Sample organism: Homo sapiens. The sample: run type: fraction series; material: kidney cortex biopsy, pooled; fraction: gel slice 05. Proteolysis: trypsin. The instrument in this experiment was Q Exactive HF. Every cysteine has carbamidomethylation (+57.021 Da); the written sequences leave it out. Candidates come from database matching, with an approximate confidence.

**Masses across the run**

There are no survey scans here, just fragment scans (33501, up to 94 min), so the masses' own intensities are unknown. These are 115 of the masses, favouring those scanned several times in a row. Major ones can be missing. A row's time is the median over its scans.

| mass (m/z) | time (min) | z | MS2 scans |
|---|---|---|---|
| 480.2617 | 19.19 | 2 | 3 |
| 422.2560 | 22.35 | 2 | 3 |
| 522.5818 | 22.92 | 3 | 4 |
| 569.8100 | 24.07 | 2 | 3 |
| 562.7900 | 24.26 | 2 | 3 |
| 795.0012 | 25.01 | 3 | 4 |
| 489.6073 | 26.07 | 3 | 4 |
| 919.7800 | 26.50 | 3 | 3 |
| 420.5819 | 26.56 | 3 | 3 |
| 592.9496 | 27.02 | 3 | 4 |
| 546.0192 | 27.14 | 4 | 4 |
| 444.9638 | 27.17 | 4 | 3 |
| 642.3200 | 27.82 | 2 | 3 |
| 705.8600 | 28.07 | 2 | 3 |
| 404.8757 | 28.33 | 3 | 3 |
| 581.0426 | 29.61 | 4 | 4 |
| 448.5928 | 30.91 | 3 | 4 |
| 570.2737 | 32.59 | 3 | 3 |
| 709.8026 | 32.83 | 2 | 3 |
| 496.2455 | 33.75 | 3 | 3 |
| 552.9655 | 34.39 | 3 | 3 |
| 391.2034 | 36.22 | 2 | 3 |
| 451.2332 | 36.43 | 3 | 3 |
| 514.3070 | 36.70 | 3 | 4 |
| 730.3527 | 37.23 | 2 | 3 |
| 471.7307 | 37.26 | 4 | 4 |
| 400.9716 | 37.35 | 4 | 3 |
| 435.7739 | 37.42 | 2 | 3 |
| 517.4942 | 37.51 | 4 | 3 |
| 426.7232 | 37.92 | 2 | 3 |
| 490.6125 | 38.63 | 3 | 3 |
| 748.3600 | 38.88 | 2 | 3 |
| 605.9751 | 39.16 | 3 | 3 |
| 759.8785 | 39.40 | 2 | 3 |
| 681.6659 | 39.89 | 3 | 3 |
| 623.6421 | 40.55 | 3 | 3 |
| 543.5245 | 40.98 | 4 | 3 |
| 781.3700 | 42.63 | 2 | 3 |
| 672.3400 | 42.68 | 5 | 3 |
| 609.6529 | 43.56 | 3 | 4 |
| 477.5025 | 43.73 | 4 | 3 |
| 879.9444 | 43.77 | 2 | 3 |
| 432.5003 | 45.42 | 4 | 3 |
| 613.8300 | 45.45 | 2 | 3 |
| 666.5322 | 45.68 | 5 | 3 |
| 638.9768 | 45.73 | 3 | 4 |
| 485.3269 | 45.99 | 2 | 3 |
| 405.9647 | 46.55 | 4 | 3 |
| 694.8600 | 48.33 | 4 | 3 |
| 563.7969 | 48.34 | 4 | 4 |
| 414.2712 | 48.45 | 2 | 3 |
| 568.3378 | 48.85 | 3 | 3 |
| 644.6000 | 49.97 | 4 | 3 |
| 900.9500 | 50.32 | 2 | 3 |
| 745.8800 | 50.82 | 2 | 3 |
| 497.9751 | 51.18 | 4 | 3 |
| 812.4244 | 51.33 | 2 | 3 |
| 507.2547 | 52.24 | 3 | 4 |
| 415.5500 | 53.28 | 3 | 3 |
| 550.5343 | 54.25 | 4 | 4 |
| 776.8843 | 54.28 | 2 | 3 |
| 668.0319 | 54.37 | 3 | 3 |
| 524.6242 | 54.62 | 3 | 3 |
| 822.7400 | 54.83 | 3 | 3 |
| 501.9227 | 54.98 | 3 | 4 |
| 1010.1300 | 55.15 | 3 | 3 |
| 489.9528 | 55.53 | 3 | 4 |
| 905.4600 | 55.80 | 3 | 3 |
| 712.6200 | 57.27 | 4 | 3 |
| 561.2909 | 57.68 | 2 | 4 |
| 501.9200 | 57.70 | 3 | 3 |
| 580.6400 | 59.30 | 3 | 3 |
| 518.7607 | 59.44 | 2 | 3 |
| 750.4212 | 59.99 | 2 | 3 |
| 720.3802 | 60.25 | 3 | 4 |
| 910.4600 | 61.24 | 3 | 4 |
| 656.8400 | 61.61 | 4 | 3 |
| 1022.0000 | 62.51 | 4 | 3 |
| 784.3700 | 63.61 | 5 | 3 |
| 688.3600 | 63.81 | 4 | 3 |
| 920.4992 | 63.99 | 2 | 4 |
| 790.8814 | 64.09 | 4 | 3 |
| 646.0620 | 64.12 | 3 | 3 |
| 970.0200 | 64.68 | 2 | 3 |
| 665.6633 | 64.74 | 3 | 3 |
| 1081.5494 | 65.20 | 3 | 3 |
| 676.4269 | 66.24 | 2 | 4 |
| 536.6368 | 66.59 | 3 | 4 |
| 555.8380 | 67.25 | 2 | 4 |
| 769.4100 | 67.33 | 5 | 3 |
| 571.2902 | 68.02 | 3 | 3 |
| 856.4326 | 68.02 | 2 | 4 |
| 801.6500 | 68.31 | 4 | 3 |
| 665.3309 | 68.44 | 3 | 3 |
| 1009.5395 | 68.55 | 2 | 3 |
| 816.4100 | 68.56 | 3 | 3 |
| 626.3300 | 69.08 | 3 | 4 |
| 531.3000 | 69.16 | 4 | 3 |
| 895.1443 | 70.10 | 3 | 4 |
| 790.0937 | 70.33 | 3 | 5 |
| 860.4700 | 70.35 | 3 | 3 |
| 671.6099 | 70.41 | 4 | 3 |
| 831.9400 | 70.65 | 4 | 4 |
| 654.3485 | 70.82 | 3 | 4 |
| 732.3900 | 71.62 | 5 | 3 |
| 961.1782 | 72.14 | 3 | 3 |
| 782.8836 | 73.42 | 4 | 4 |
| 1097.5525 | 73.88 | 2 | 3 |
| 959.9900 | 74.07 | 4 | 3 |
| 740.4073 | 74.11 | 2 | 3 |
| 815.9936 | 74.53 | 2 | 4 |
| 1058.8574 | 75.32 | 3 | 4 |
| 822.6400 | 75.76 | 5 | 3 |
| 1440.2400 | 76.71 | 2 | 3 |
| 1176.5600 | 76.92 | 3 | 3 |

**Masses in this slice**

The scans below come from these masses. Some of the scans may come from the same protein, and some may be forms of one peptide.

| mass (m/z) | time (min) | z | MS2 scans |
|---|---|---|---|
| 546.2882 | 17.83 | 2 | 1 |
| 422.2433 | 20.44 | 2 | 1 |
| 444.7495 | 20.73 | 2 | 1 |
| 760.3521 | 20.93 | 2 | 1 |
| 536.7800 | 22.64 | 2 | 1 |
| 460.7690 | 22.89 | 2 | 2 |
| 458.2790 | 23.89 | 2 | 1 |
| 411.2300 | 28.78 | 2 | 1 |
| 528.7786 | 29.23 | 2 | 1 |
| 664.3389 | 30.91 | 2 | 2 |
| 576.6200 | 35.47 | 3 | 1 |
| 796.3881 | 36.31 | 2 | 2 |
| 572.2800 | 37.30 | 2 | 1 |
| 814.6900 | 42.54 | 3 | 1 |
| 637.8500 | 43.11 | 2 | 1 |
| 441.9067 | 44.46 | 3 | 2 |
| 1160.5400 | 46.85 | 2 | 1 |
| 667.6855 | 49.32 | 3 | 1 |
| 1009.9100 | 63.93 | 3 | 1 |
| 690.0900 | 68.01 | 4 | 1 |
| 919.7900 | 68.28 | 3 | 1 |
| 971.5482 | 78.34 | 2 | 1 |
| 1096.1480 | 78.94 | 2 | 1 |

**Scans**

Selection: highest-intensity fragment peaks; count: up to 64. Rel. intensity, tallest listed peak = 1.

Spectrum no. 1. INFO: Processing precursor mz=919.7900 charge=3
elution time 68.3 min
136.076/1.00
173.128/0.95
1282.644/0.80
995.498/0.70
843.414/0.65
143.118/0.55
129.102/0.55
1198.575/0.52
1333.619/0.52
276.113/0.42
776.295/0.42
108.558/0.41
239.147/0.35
What each peak is: 995.498 y8, 1282.644 y11, 843.414 b8, 1198.575 b11, 129.102 y1-H2O, 143.118 a2, 136.076 imm(Y)
Top candidate: GINDSKDLPEEYLSSIYEEIEGKK selected as M+1 (60%)

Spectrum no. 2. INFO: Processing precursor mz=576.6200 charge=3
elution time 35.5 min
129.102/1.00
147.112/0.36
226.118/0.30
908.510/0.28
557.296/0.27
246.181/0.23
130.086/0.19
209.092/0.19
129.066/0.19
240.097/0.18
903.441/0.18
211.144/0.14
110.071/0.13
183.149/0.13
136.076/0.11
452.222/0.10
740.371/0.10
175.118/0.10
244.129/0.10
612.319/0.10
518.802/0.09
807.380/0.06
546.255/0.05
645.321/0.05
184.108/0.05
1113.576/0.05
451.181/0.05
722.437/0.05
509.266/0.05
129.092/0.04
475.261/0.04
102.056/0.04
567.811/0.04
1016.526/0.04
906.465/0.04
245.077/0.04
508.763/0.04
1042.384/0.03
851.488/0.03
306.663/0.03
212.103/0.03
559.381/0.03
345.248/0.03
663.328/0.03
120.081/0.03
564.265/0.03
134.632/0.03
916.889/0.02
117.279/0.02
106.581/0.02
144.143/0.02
What each peak is: 175.118 y1, 475.261 y4, 612.319 y5, 306.663 y5²⁺, 740.371 y6, 903.441 y7, 452.222 y7²⁺, 1016.526 y8, 508.763 y8²⁺, 1113.576 y9, 557.296 y9²⁺, 240.097 b2-H2O, 807.380 b7-H2O, 102.056 a1, 110.071 imm(H), 136.076 imm(Y)
Top candidate: EQEDLPLYQHQATR (90%)

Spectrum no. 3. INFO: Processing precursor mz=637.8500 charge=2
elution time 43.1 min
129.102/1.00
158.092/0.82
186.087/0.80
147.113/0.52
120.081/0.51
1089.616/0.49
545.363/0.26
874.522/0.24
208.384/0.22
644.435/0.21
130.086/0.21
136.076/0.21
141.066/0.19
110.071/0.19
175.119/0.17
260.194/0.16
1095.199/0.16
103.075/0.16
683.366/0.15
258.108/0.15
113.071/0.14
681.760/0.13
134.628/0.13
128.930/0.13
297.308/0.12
What each peak is: 147.113 y1, 260.194 y2, 545.363 y5, 644.435 y6, 874.522 y8, 1089.616 y10, 186.087 b2, 129.102 y1-H2O, 130.086 y1-NH3, 158.092 a2, 258.108 internal QE
Top candidate: NASQETVATILK (99%)

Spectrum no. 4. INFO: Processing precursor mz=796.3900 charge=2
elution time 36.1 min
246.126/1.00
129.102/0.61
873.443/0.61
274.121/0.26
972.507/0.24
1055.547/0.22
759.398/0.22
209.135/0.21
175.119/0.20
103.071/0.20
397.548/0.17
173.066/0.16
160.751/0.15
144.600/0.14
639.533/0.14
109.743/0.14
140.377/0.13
What each peak is: 175.119 y1, 759.398 y7, 873.443 y8, 972.507 y9, 274.121 b2, 1055.547 y10-CH4SO, 246.126 a2
Top candidate: CIAQM(ox)VNSQAANIR (90%)

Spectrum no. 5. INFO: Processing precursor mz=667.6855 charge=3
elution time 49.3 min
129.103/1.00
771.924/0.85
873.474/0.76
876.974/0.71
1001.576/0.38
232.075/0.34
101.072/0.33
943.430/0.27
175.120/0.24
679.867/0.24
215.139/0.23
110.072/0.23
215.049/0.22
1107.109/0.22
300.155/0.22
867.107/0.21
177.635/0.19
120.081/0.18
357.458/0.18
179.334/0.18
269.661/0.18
What each peak is: 175.120 y1, 873.474 y7, 1001.576 y8, 679.867 y11²⁺, 771.924 y13²⁺, 232.075 b2, 876.974 y15-NH3²⁺, 300.155 internal ALD, 101.072 imm(Q)
Top candidate: ACQVALDEIKAEIEKQR (90%)

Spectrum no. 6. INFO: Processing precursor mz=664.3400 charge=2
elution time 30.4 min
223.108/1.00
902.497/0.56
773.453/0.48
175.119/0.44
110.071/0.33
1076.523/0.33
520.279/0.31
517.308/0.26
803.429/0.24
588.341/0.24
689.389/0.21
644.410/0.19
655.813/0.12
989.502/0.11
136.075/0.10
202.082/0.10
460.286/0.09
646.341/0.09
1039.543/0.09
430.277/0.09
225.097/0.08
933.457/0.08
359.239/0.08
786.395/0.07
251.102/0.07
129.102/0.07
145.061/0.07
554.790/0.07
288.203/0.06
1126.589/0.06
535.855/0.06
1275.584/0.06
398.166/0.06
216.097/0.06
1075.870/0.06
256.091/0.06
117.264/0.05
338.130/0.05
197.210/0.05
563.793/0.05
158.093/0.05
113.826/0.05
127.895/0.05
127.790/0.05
What each peak is: 175.119 y1, 288.203 y2, 359.239 y3, 460.286 y4, 644.410 y6, 773.453 y7, 902.497 y8, 1039.543 y9, 520.279 y9²⁺, 1126.589 y10, 563.793 y10²⁺, 202.082 b2, 158.093 y1-NH3, 554.790 y10-H2O²⁺, 655.813 precursor-NH3²⁺, 225.097 internal SH, 110.071 imm(H)
Top candidate: NSSHEEAITALR (90%)

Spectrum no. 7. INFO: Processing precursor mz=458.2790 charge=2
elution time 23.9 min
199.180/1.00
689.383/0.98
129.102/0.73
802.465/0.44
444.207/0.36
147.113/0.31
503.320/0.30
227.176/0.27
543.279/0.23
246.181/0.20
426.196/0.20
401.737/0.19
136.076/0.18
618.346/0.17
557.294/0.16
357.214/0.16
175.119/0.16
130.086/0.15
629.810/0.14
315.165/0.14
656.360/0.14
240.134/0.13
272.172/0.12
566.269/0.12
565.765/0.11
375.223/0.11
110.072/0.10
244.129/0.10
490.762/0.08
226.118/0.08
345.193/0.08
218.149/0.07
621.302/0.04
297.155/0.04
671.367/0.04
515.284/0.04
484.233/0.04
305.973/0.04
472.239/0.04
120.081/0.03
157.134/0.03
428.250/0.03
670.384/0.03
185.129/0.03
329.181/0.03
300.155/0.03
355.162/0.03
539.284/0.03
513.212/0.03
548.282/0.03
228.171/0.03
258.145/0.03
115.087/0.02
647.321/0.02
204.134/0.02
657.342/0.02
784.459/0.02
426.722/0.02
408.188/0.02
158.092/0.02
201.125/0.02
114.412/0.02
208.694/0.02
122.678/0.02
What each peak is: 147.113 y1, 246.181 y2, 375.223 y3, 503.320 y4, 618.346 y5, 689.383 y6, 345.193 y6²⁺, 802.465 y7, 401.737 y7²⁺, 227.176 b2, 670.384 b6, 129.102 y1-H2O, 130.086 y1-NH3, 228.171 y2-H2O, 357.214 y3-H2O, 671.367 y6-H2O, 784.459 y7-H2O, 199.180 a2, 157.134 internal LA-CO, 185.129 internal LA, 240.134 internal KE-H2O, 244.129 internal DK, 258.145 internal KE, 300.155 internal LAD, 315.165 internal ADK, 428.250 internal LADK, 444.207 internal ADKE, 472.239 internal DKEV
Top candidate: ILADKEVK (99%)

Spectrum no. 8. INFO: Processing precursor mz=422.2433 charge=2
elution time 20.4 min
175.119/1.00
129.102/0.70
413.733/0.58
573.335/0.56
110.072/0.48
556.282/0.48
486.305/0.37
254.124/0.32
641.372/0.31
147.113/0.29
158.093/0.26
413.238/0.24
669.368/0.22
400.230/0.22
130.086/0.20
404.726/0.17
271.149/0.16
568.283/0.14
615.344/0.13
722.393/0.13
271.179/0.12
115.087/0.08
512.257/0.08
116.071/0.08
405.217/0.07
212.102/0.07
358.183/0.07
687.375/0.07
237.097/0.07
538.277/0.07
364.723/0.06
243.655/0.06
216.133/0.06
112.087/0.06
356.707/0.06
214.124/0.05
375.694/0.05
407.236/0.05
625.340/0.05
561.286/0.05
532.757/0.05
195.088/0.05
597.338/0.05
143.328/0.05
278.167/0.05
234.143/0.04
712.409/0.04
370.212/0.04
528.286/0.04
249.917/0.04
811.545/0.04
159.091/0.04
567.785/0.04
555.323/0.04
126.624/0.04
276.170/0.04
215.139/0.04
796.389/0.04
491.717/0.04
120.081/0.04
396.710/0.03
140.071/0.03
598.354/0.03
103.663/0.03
What each peak is: 175.119 y1, 486.305 y4, 243.655 y4²⁺, 573.335 y5, 271.149 b2, 358.183 b3, 556.282 b5, 669.368 b6, 158.093 y1-NH3, 271.179 y2-NH3, 555.323 y5-H2O, 278.167 y5-H2O²⁺, 712.409 y6-NH3, 356.707 y6-NH3²⁺, 254.124 b2-NH3, 538.277 b5-H2O, 528.286 a5, 641.372 a6, 413.238 precursor-H2O²⁺, 413.733 precursor-NH3²⁺, 215.139 internal TI, 112.087 imm(R-NH3)
Top candidate: NRSPTIR (75%)

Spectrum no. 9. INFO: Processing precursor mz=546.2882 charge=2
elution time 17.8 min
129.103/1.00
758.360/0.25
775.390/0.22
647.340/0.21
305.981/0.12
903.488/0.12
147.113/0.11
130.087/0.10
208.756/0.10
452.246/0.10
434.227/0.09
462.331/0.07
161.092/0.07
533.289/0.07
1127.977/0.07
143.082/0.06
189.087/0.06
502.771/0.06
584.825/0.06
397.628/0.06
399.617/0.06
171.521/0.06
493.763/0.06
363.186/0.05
What each peak is: 147.113 y1, 363.186 y3, 434.227 y4, 533.289 y5, 647.340 y6, 775.390 y7, 903.488 y8, 452.246 y8²⁺, 502.771 y9²⁺, 189.087 b2, 129.103 y1-H2O, 130.087 y1-NH3, 758.360 y7-NH3, 493.763 y9-H2O²⁺, 161.092 a2
Top candidate: STKQNVASEK (99%)

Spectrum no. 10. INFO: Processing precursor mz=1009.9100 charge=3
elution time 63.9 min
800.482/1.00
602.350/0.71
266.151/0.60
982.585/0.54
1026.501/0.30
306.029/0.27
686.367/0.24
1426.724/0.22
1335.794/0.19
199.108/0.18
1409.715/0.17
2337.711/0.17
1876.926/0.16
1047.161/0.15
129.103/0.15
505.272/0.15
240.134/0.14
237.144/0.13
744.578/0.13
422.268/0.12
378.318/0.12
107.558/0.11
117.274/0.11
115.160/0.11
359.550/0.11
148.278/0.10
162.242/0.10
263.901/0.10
What each peak is: 602.350 y6, 982.585 y10, 800.482 y17²⁺, 686.367 b6, 1026.501 b10, 1426.724 b14, 129.103 y1-H2O, 1409.715 b14-NH3, 199.108 internal TP, 240.134 internal APA, 266.151 internal PPA, 505.272 internal PPAPAA
Top candidate: MLVARDPAGDISVTPPAPAALPVALPTVASK selected as M+2 (60%)

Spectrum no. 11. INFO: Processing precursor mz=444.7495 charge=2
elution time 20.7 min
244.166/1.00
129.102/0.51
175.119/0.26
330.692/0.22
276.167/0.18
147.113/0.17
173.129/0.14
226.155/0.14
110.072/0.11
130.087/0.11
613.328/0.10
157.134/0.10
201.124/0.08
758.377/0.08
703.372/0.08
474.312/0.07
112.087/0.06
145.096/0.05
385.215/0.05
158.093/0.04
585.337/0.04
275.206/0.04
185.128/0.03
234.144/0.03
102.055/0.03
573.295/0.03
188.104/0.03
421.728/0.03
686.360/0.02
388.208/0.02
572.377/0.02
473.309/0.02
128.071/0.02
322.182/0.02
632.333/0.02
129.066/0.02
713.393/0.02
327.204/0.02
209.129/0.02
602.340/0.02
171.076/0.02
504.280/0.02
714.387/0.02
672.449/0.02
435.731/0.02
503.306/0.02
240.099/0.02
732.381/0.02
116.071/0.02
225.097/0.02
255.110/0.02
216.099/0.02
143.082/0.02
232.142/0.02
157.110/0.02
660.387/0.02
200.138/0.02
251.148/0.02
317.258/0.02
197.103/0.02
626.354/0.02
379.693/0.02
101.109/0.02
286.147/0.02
What each peak is: 175.119 y1, 276.167 y2, 504.280 y4, 660.387 y5, 330.692 y5²⁺, 388.208 y6²⁺, 385.215 b3, 613.328 b5, 714.387 b6, 157.110 y1-H2O, 158.093 y1-NH3, 322.182 y5-NH3²⁺, 758.377 y6-NH3, 379.693 y6-NH3²⁺, 201.124 a2, 585.337 a5, 102.055 imm(E), 112.087 imm(R-NH3)
Top candidate: IDRVETR (65%)

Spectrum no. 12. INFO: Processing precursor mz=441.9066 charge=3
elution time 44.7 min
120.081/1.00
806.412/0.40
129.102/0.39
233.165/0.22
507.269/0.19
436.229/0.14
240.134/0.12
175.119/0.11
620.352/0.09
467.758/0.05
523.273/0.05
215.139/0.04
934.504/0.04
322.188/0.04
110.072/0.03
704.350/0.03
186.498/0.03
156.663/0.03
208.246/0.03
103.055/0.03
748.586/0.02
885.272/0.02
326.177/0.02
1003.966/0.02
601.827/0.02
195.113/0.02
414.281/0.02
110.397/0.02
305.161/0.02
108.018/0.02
What each peak is: 175.119 y1, 322.188 y2, 436.229 y3, 507.269 y4, 620.352 y5, 806.412 y7, 934.504 y8, 467.758 y8²⁺, 704.350 b6, 305.161 y2-NH3, 523.273 y9-H2O²⁺, 233.165 a2, 120.081 imm(F)
Top candidate: FLEKGELANFR (99%)

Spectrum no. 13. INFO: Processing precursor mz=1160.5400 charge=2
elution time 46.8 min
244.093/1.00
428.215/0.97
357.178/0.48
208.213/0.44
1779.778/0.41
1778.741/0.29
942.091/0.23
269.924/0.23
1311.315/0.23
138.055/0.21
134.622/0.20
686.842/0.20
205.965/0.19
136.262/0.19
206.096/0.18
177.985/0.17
What each peak is: 1779.778 y16, 244.093 b2, 357.178 b3, 428.215 b4
Top candidate: DQIAIPEDTPEN(deam)TETASVCTK (45%); alternatively DQIAIPEDTPENTETASVCTK selected as M+1 (15%)
A deamidated peptide is hard to tell from a heavier isotope of the unmodified one.

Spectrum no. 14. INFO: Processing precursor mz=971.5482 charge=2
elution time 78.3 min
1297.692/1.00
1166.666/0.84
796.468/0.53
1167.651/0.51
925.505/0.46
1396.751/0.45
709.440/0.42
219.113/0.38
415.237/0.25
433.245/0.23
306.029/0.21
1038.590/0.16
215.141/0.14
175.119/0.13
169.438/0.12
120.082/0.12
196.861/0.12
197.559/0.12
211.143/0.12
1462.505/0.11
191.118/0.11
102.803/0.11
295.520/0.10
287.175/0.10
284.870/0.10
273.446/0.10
What each peak is: 175.119 y1, 709.440 y6, 796.468 y7, 925.505 y8, 1038.590 y9, 1166.666 y11, 1297.692 y12, 1396.751 y13, 219.113 b2, 433.245 b4, 415.237 b4-H2O, 191.118 a2, 211.143 internal PL, 215.141 internal LT, 120.082 imm(F)
Top candidate: FALTLVMGALESPNPLLR (99%)

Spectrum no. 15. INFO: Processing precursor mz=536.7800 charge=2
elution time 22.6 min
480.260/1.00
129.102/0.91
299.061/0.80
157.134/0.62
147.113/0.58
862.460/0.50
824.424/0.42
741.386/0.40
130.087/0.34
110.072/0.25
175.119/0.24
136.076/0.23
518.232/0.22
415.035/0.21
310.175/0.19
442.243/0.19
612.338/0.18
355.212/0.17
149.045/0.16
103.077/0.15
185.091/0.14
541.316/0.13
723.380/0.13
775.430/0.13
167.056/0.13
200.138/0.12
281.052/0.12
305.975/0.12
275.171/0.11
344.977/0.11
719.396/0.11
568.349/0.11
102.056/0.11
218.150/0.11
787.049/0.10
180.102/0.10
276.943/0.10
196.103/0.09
What each peak is: 147.113 y1, 218.150 y2, 355.212 y3, 442.243 y4, 541.316 y5, 612.338 y6, 741.386 y7, 129.102 y1-H2O, 130.087 y1-NH3, 200.138 y2-H2O, 723.380 y7-H2O, 824.424 y8-CH4SO, 157.134 a2, 102.056 imm(E), 110.072 imm(H)
Top candidate: ALM(ox)EAVSHAK (90%)

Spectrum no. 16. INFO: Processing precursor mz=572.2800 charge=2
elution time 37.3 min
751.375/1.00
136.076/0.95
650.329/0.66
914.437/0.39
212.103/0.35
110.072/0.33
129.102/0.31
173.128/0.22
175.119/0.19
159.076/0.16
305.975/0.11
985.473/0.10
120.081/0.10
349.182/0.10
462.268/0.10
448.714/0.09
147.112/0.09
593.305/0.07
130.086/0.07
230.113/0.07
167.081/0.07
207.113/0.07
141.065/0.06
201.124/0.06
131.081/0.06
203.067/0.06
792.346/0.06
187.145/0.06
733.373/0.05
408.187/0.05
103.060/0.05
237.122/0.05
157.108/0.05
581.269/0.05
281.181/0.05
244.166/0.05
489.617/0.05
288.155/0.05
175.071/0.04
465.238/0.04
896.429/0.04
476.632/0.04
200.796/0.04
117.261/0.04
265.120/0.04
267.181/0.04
What each peak is: 175.119 y1, 349.182 y3, 462.268 y4, 593.305 y5, 650.329 y6, 751.375 y7, 914.437 y8, 985.473 y9, 159.076 b2, 230.113 b3, 157.108 y1-H2O, 288.155 y5-H2O²⁺, 733.373 y7-H2O, 896.429 y8-H2O, 448.714 y8-H2O²⁺, 141.065 b2-H2O, 212.103 b3-H2O, 131.081 a2, 173.128 internal LS-CO, 175.071 internal SS, 201.124 internal LS, 237.122 internal YT-CO, 265.120 internal YT, 136.076 imm(Y)
Top candidate: ASAYTGMLSSR (99%)

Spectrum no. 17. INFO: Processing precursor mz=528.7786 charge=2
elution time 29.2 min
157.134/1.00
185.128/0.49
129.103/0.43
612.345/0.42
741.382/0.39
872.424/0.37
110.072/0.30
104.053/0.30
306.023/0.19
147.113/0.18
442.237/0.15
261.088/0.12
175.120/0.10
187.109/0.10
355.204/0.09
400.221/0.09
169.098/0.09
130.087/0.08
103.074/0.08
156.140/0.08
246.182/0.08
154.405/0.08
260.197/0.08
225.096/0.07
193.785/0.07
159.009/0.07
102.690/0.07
Compared with scan 15, the neutral mass is about 16.00 Da lighter. Shared peaks include scan 15's y1, y3, y4, y6 and y7.
What each peak is: 147.113 y1, 355.204 y3, 442.237 y4, 612.345 y6, 741.382 y7, 872.424 y8, 185.128 b2, 129.103 y1-H2O, 130.087 y1-NH3, 157.134 a2, 169.098 internal VS-H2O, 187.109 internal VS, 225.096 internal SH, 261.088 internal ME, 104.053 imm(M), 110.072 imm(H)
Top candidate: ALMEAVSHAK (99%)

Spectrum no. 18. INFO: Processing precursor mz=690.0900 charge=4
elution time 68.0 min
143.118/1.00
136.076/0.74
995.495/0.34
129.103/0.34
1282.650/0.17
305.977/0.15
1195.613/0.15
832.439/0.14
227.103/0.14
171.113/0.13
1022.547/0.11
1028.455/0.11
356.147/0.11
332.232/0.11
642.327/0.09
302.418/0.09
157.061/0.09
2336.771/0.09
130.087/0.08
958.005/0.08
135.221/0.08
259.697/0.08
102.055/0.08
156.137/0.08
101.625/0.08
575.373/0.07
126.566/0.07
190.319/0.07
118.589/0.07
What each peak is: 332.232 y3, 832.439 y7, 995.495 y8, 1195.613 y10, 1282.650 y11, 171.113 b2, 129.103 y1-H2O, 130.087 y1-NH3, 143.118 a2, 227.103 internal PE, 356.147 internal PEE, 102.055 imm(E), 136.076 imm(Y)
Top candidate: GIN(deam)DSKDLPEEYLSSIYEEIEGKK (50%); alternatively GINDSKDLPEEYLSSIYEEIEGKK selected as M+1 (40%)
A deamidated peptide is hard to tell from a heavier isotope of the unmodified one.

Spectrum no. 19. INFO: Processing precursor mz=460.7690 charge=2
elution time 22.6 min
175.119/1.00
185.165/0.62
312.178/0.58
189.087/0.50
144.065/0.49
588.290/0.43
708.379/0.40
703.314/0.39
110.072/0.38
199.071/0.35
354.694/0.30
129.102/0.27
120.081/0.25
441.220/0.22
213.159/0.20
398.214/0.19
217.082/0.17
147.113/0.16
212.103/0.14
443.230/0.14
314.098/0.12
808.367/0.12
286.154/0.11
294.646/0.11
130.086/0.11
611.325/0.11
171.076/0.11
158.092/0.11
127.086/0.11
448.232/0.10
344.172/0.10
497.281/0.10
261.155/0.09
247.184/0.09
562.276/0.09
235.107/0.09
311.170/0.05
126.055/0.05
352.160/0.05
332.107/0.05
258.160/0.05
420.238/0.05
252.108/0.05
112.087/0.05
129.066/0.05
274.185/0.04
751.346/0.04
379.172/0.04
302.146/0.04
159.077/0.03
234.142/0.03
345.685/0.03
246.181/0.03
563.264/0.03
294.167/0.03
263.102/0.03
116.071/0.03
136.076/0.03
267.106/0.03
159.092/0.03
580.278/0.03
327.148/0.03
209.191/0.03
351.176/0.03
What each peak is: 147.113 y1, 261.155 y2, 398.214 y3, 497.281 y4, 611.325 y5, 708.379 y6, 354.694 y6²⁺, 213.159 b2, 129.102 y1-H2O, 130.086 y1-NH3, 185.165 a2, 311.170 internal PNV, 351.176 internal NVH, 448.232 internal PNVH, 562.276 internal PNVHN, 110.072 imm(H)
Top candidate: VIPNVHNK (99%)

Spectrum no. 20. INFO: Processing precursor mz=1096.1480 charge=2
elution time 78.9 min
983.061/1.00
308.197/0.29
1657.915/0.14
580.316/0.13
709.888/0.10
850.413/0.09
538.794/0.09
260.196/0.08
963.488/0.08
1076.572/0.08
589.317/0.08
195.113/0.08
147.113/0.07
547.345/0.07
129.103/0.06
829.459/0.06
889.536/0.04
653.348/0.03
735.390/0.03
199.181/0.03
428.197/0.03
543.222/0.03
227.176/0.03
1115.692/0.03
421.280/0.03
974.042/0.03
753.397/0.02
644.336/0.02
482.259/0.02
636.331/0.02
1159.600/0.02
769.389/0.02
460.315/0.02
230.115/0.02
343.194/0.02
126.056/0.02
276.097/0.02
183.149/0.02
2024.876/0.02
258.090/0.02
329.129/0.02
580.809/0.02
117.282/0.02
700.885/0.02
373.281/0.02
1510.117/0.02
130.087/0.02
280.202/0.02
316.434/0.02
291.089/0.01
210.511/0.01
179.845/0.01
What each peak is: 147.113 y1, 260.196 y2, 373.281 y3, 460.315 y4, 547.345 y5, 889.536 y8, 1115.692 y10, 1657.915 y15, 829.459 y15²⁺, 983.061 y18²⁺, 227.176 b2, 421.280 b4, 1076.572 b10, 129.103 y1-H2O, 130.087 y1-NH3, 974.042 y18-H2O²⁺, 199.181 a2, 195.113 internal PP, 230.115 internal TQ, 258.090 internal PC, 308.197 internal LPP, 329.129 internal PCA, 343.194 internal LTQ, 428.197 internal PCAV, 543.222 internal PCAVD
Top candidate: LLPPLPCAVDLLTQLSSILK (99%)

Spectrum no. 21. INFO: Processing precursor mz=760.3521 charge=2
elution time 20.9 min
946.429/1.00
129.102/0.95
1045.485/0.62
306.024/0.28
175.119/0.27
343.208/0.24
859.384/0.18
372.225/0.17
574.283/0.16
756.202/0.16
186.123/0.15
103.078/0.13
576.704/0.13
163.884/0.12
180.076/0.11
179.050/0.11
What each peak is: 175.119 y1, 343.208 y3, 859.384 y8, 946.429 y9, 1045.485 y10, 574.283 b6, 186.123 internal GK, 372.225 internal SGKV
Top candidate: SDSGKVSTENGDAPR (90%)

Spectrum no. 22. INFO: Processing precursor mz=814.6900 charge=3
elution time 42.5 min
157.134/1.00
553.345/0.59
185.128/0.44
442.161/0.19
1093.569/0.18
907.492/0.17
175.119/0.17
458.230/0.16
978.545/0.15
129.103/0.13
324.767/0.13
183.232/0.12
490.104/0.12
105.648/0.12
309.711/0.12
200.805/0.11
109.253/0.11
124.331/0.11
What each peak is: 175.119 y1, 907.492 y7, 978.545 y8, 1093.569 y9, 185.128 b2, 157.134 a2
Top candidate: ALTDDSDENEEEDAFTDQKIR selected as M+1 (65%); alternatively ALTDDSDEN(deam)EEEDAFTDQKIR (25%)
A deamidated peptide is hard to tell from a heavier isotope of the unmodified one.

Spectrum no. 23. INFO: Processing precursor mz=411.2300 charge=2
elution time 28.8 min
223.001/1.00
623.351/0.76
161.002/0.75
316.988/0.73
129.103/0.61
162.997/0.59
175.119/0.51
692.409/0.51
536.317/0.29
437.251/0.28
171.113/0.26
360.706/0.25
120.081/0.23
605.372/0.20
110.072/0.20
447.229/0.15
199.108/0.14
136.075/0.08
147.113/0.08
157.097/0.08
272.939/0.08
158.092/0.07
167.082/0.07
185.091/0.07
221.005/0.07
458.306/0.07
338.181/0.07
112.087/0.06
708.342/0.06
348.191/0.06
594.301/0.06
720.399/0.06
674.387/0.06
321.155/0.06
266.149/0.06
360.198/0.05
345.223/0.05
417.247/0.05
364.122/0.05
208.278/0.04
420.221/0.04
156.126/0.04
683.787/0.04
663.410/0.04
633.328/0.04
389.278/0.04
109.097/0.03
What each peak is: 175.119 y1, 338.181 y2, 437.251 y3, 536.317 y4, 623.351 y5, 720.399 y6, 360.706 y6²⁺, 199.108 b2, 158.092 y1-NH3, 321.155 y2-NH3, 420.221 y3-NH3, 171.113 a2, 112.087 imm(R-NH3), 136.075 imm(Y)
Top candidate: TPSVVYR (99%)

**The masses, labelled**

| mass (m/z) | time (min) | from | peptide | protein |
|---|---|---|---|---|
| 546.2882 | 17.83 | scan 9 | STKQNVASEK | ARFGEF2 |
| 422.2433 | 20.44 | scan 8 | NRSPTIR (uncertain) | ARFGEF2 (or a close relative), if the peptide is right |
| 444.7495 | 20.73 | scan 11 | IDRVETR (uncertain) | - |
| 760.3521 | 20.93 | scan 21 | SDSGKVSTENGDAPR | ARFGEF2 |
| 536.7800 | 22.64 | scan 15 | ALM(ox)EAVSHAK | ARFGEF2 |
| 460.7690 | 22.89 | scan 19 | VIPNVHNK | PATJ |
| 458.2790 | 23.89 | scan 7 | ILADKEVK | ARFGEF2 (or a close relative) |
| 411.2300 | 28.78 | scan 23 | TPSVVYR | HEATR5A |
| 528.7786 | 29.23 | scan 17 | ALMEAVSHAK | ARFGEF2 |
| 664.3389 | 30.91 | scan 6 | NSSHEEAITALR | PATJ |
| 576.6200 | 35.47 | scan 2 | EQEDLPLYQHQATR | PATJ |
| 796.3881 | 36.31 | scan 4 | CIAQM(ox)VNSQAANIR | ARFGEF2 (or a close relative) |
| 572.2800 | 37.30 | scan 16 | ASAYTGMLSSR | PATJ |
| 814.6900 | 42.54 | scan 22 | ALTDDSDENEEEDAFTDQKIR selected as M+1 (uncertain) | PATJ |
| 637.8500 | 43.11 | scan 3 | NASQETVATILK | PATJ |
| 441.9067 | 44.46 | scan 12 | FLEKGELANFR | ARFGEF2 (or a close relative) |
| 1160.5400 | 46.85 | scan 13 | DQIAIPEDTPEN(deam)TETASVCTK (only a guess) | SLC23A1, if the peptide is right |
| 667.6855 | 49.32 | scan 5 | ACQVALDEIKAEIEKQR | ARFGEF2 |
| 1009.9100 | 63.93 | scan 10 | MLVARDPAGDISVTPPAPAALPVALPTVASK selected as M+2 (uncertain) | PATJ, if the peptide is right |
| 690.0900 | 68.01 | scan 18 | GIN(deam)DSKDLPEEYLSSIYEEIEGKK (uncertain) | ARFGEF2 |
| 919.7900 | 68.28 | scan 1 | GINDSKDLPEEYLSSIYEEIEGKK selected as M+1 (uncertain) | ARFGEF2, if the peptide is right |
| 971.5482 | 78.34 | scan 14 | FALTLVMGALESPNPLLR | HEATR5A |
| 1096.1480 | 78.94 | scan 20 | LLPPLPCAVDLLTQLSSILK | HEATR5A |

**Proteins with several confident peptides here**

- Scans 2, 3, 6, 16, 19 and 22: 6 peptides of InaD-like protein (PATJ, Q8NI35). These scans cover residues 1010-1023, 1028-1038, 1165-1172, 1207-1227, 1495-1506 and 1590-1601 of its 1801 residues. Scan 10 may belong here too.
- Scans 4, 5, 7, 9, 12, 15, 17, 18 and 21: 8 peptides of Brefeldin A-inhibited guanine nucleotide-exchange protein 2 (ARFGEF2, Q9Y6D5). These scans cover residues 18-25, 35-51, 258-272, 803-826, 841-850, 869-878, 1168-1178 and 1206-1219 of its 1785 residues. 3 of the peptides could also come from a close relative. Scans 1 and 8 may belong here too.
- Scans 14, 20 and 23: 3 peptides of HEAT repeat-containing protein 5A (HEATR5A, Q86XA9). These scans cover residues 635-654, 662-668 and 850-867 of its 2040 residues.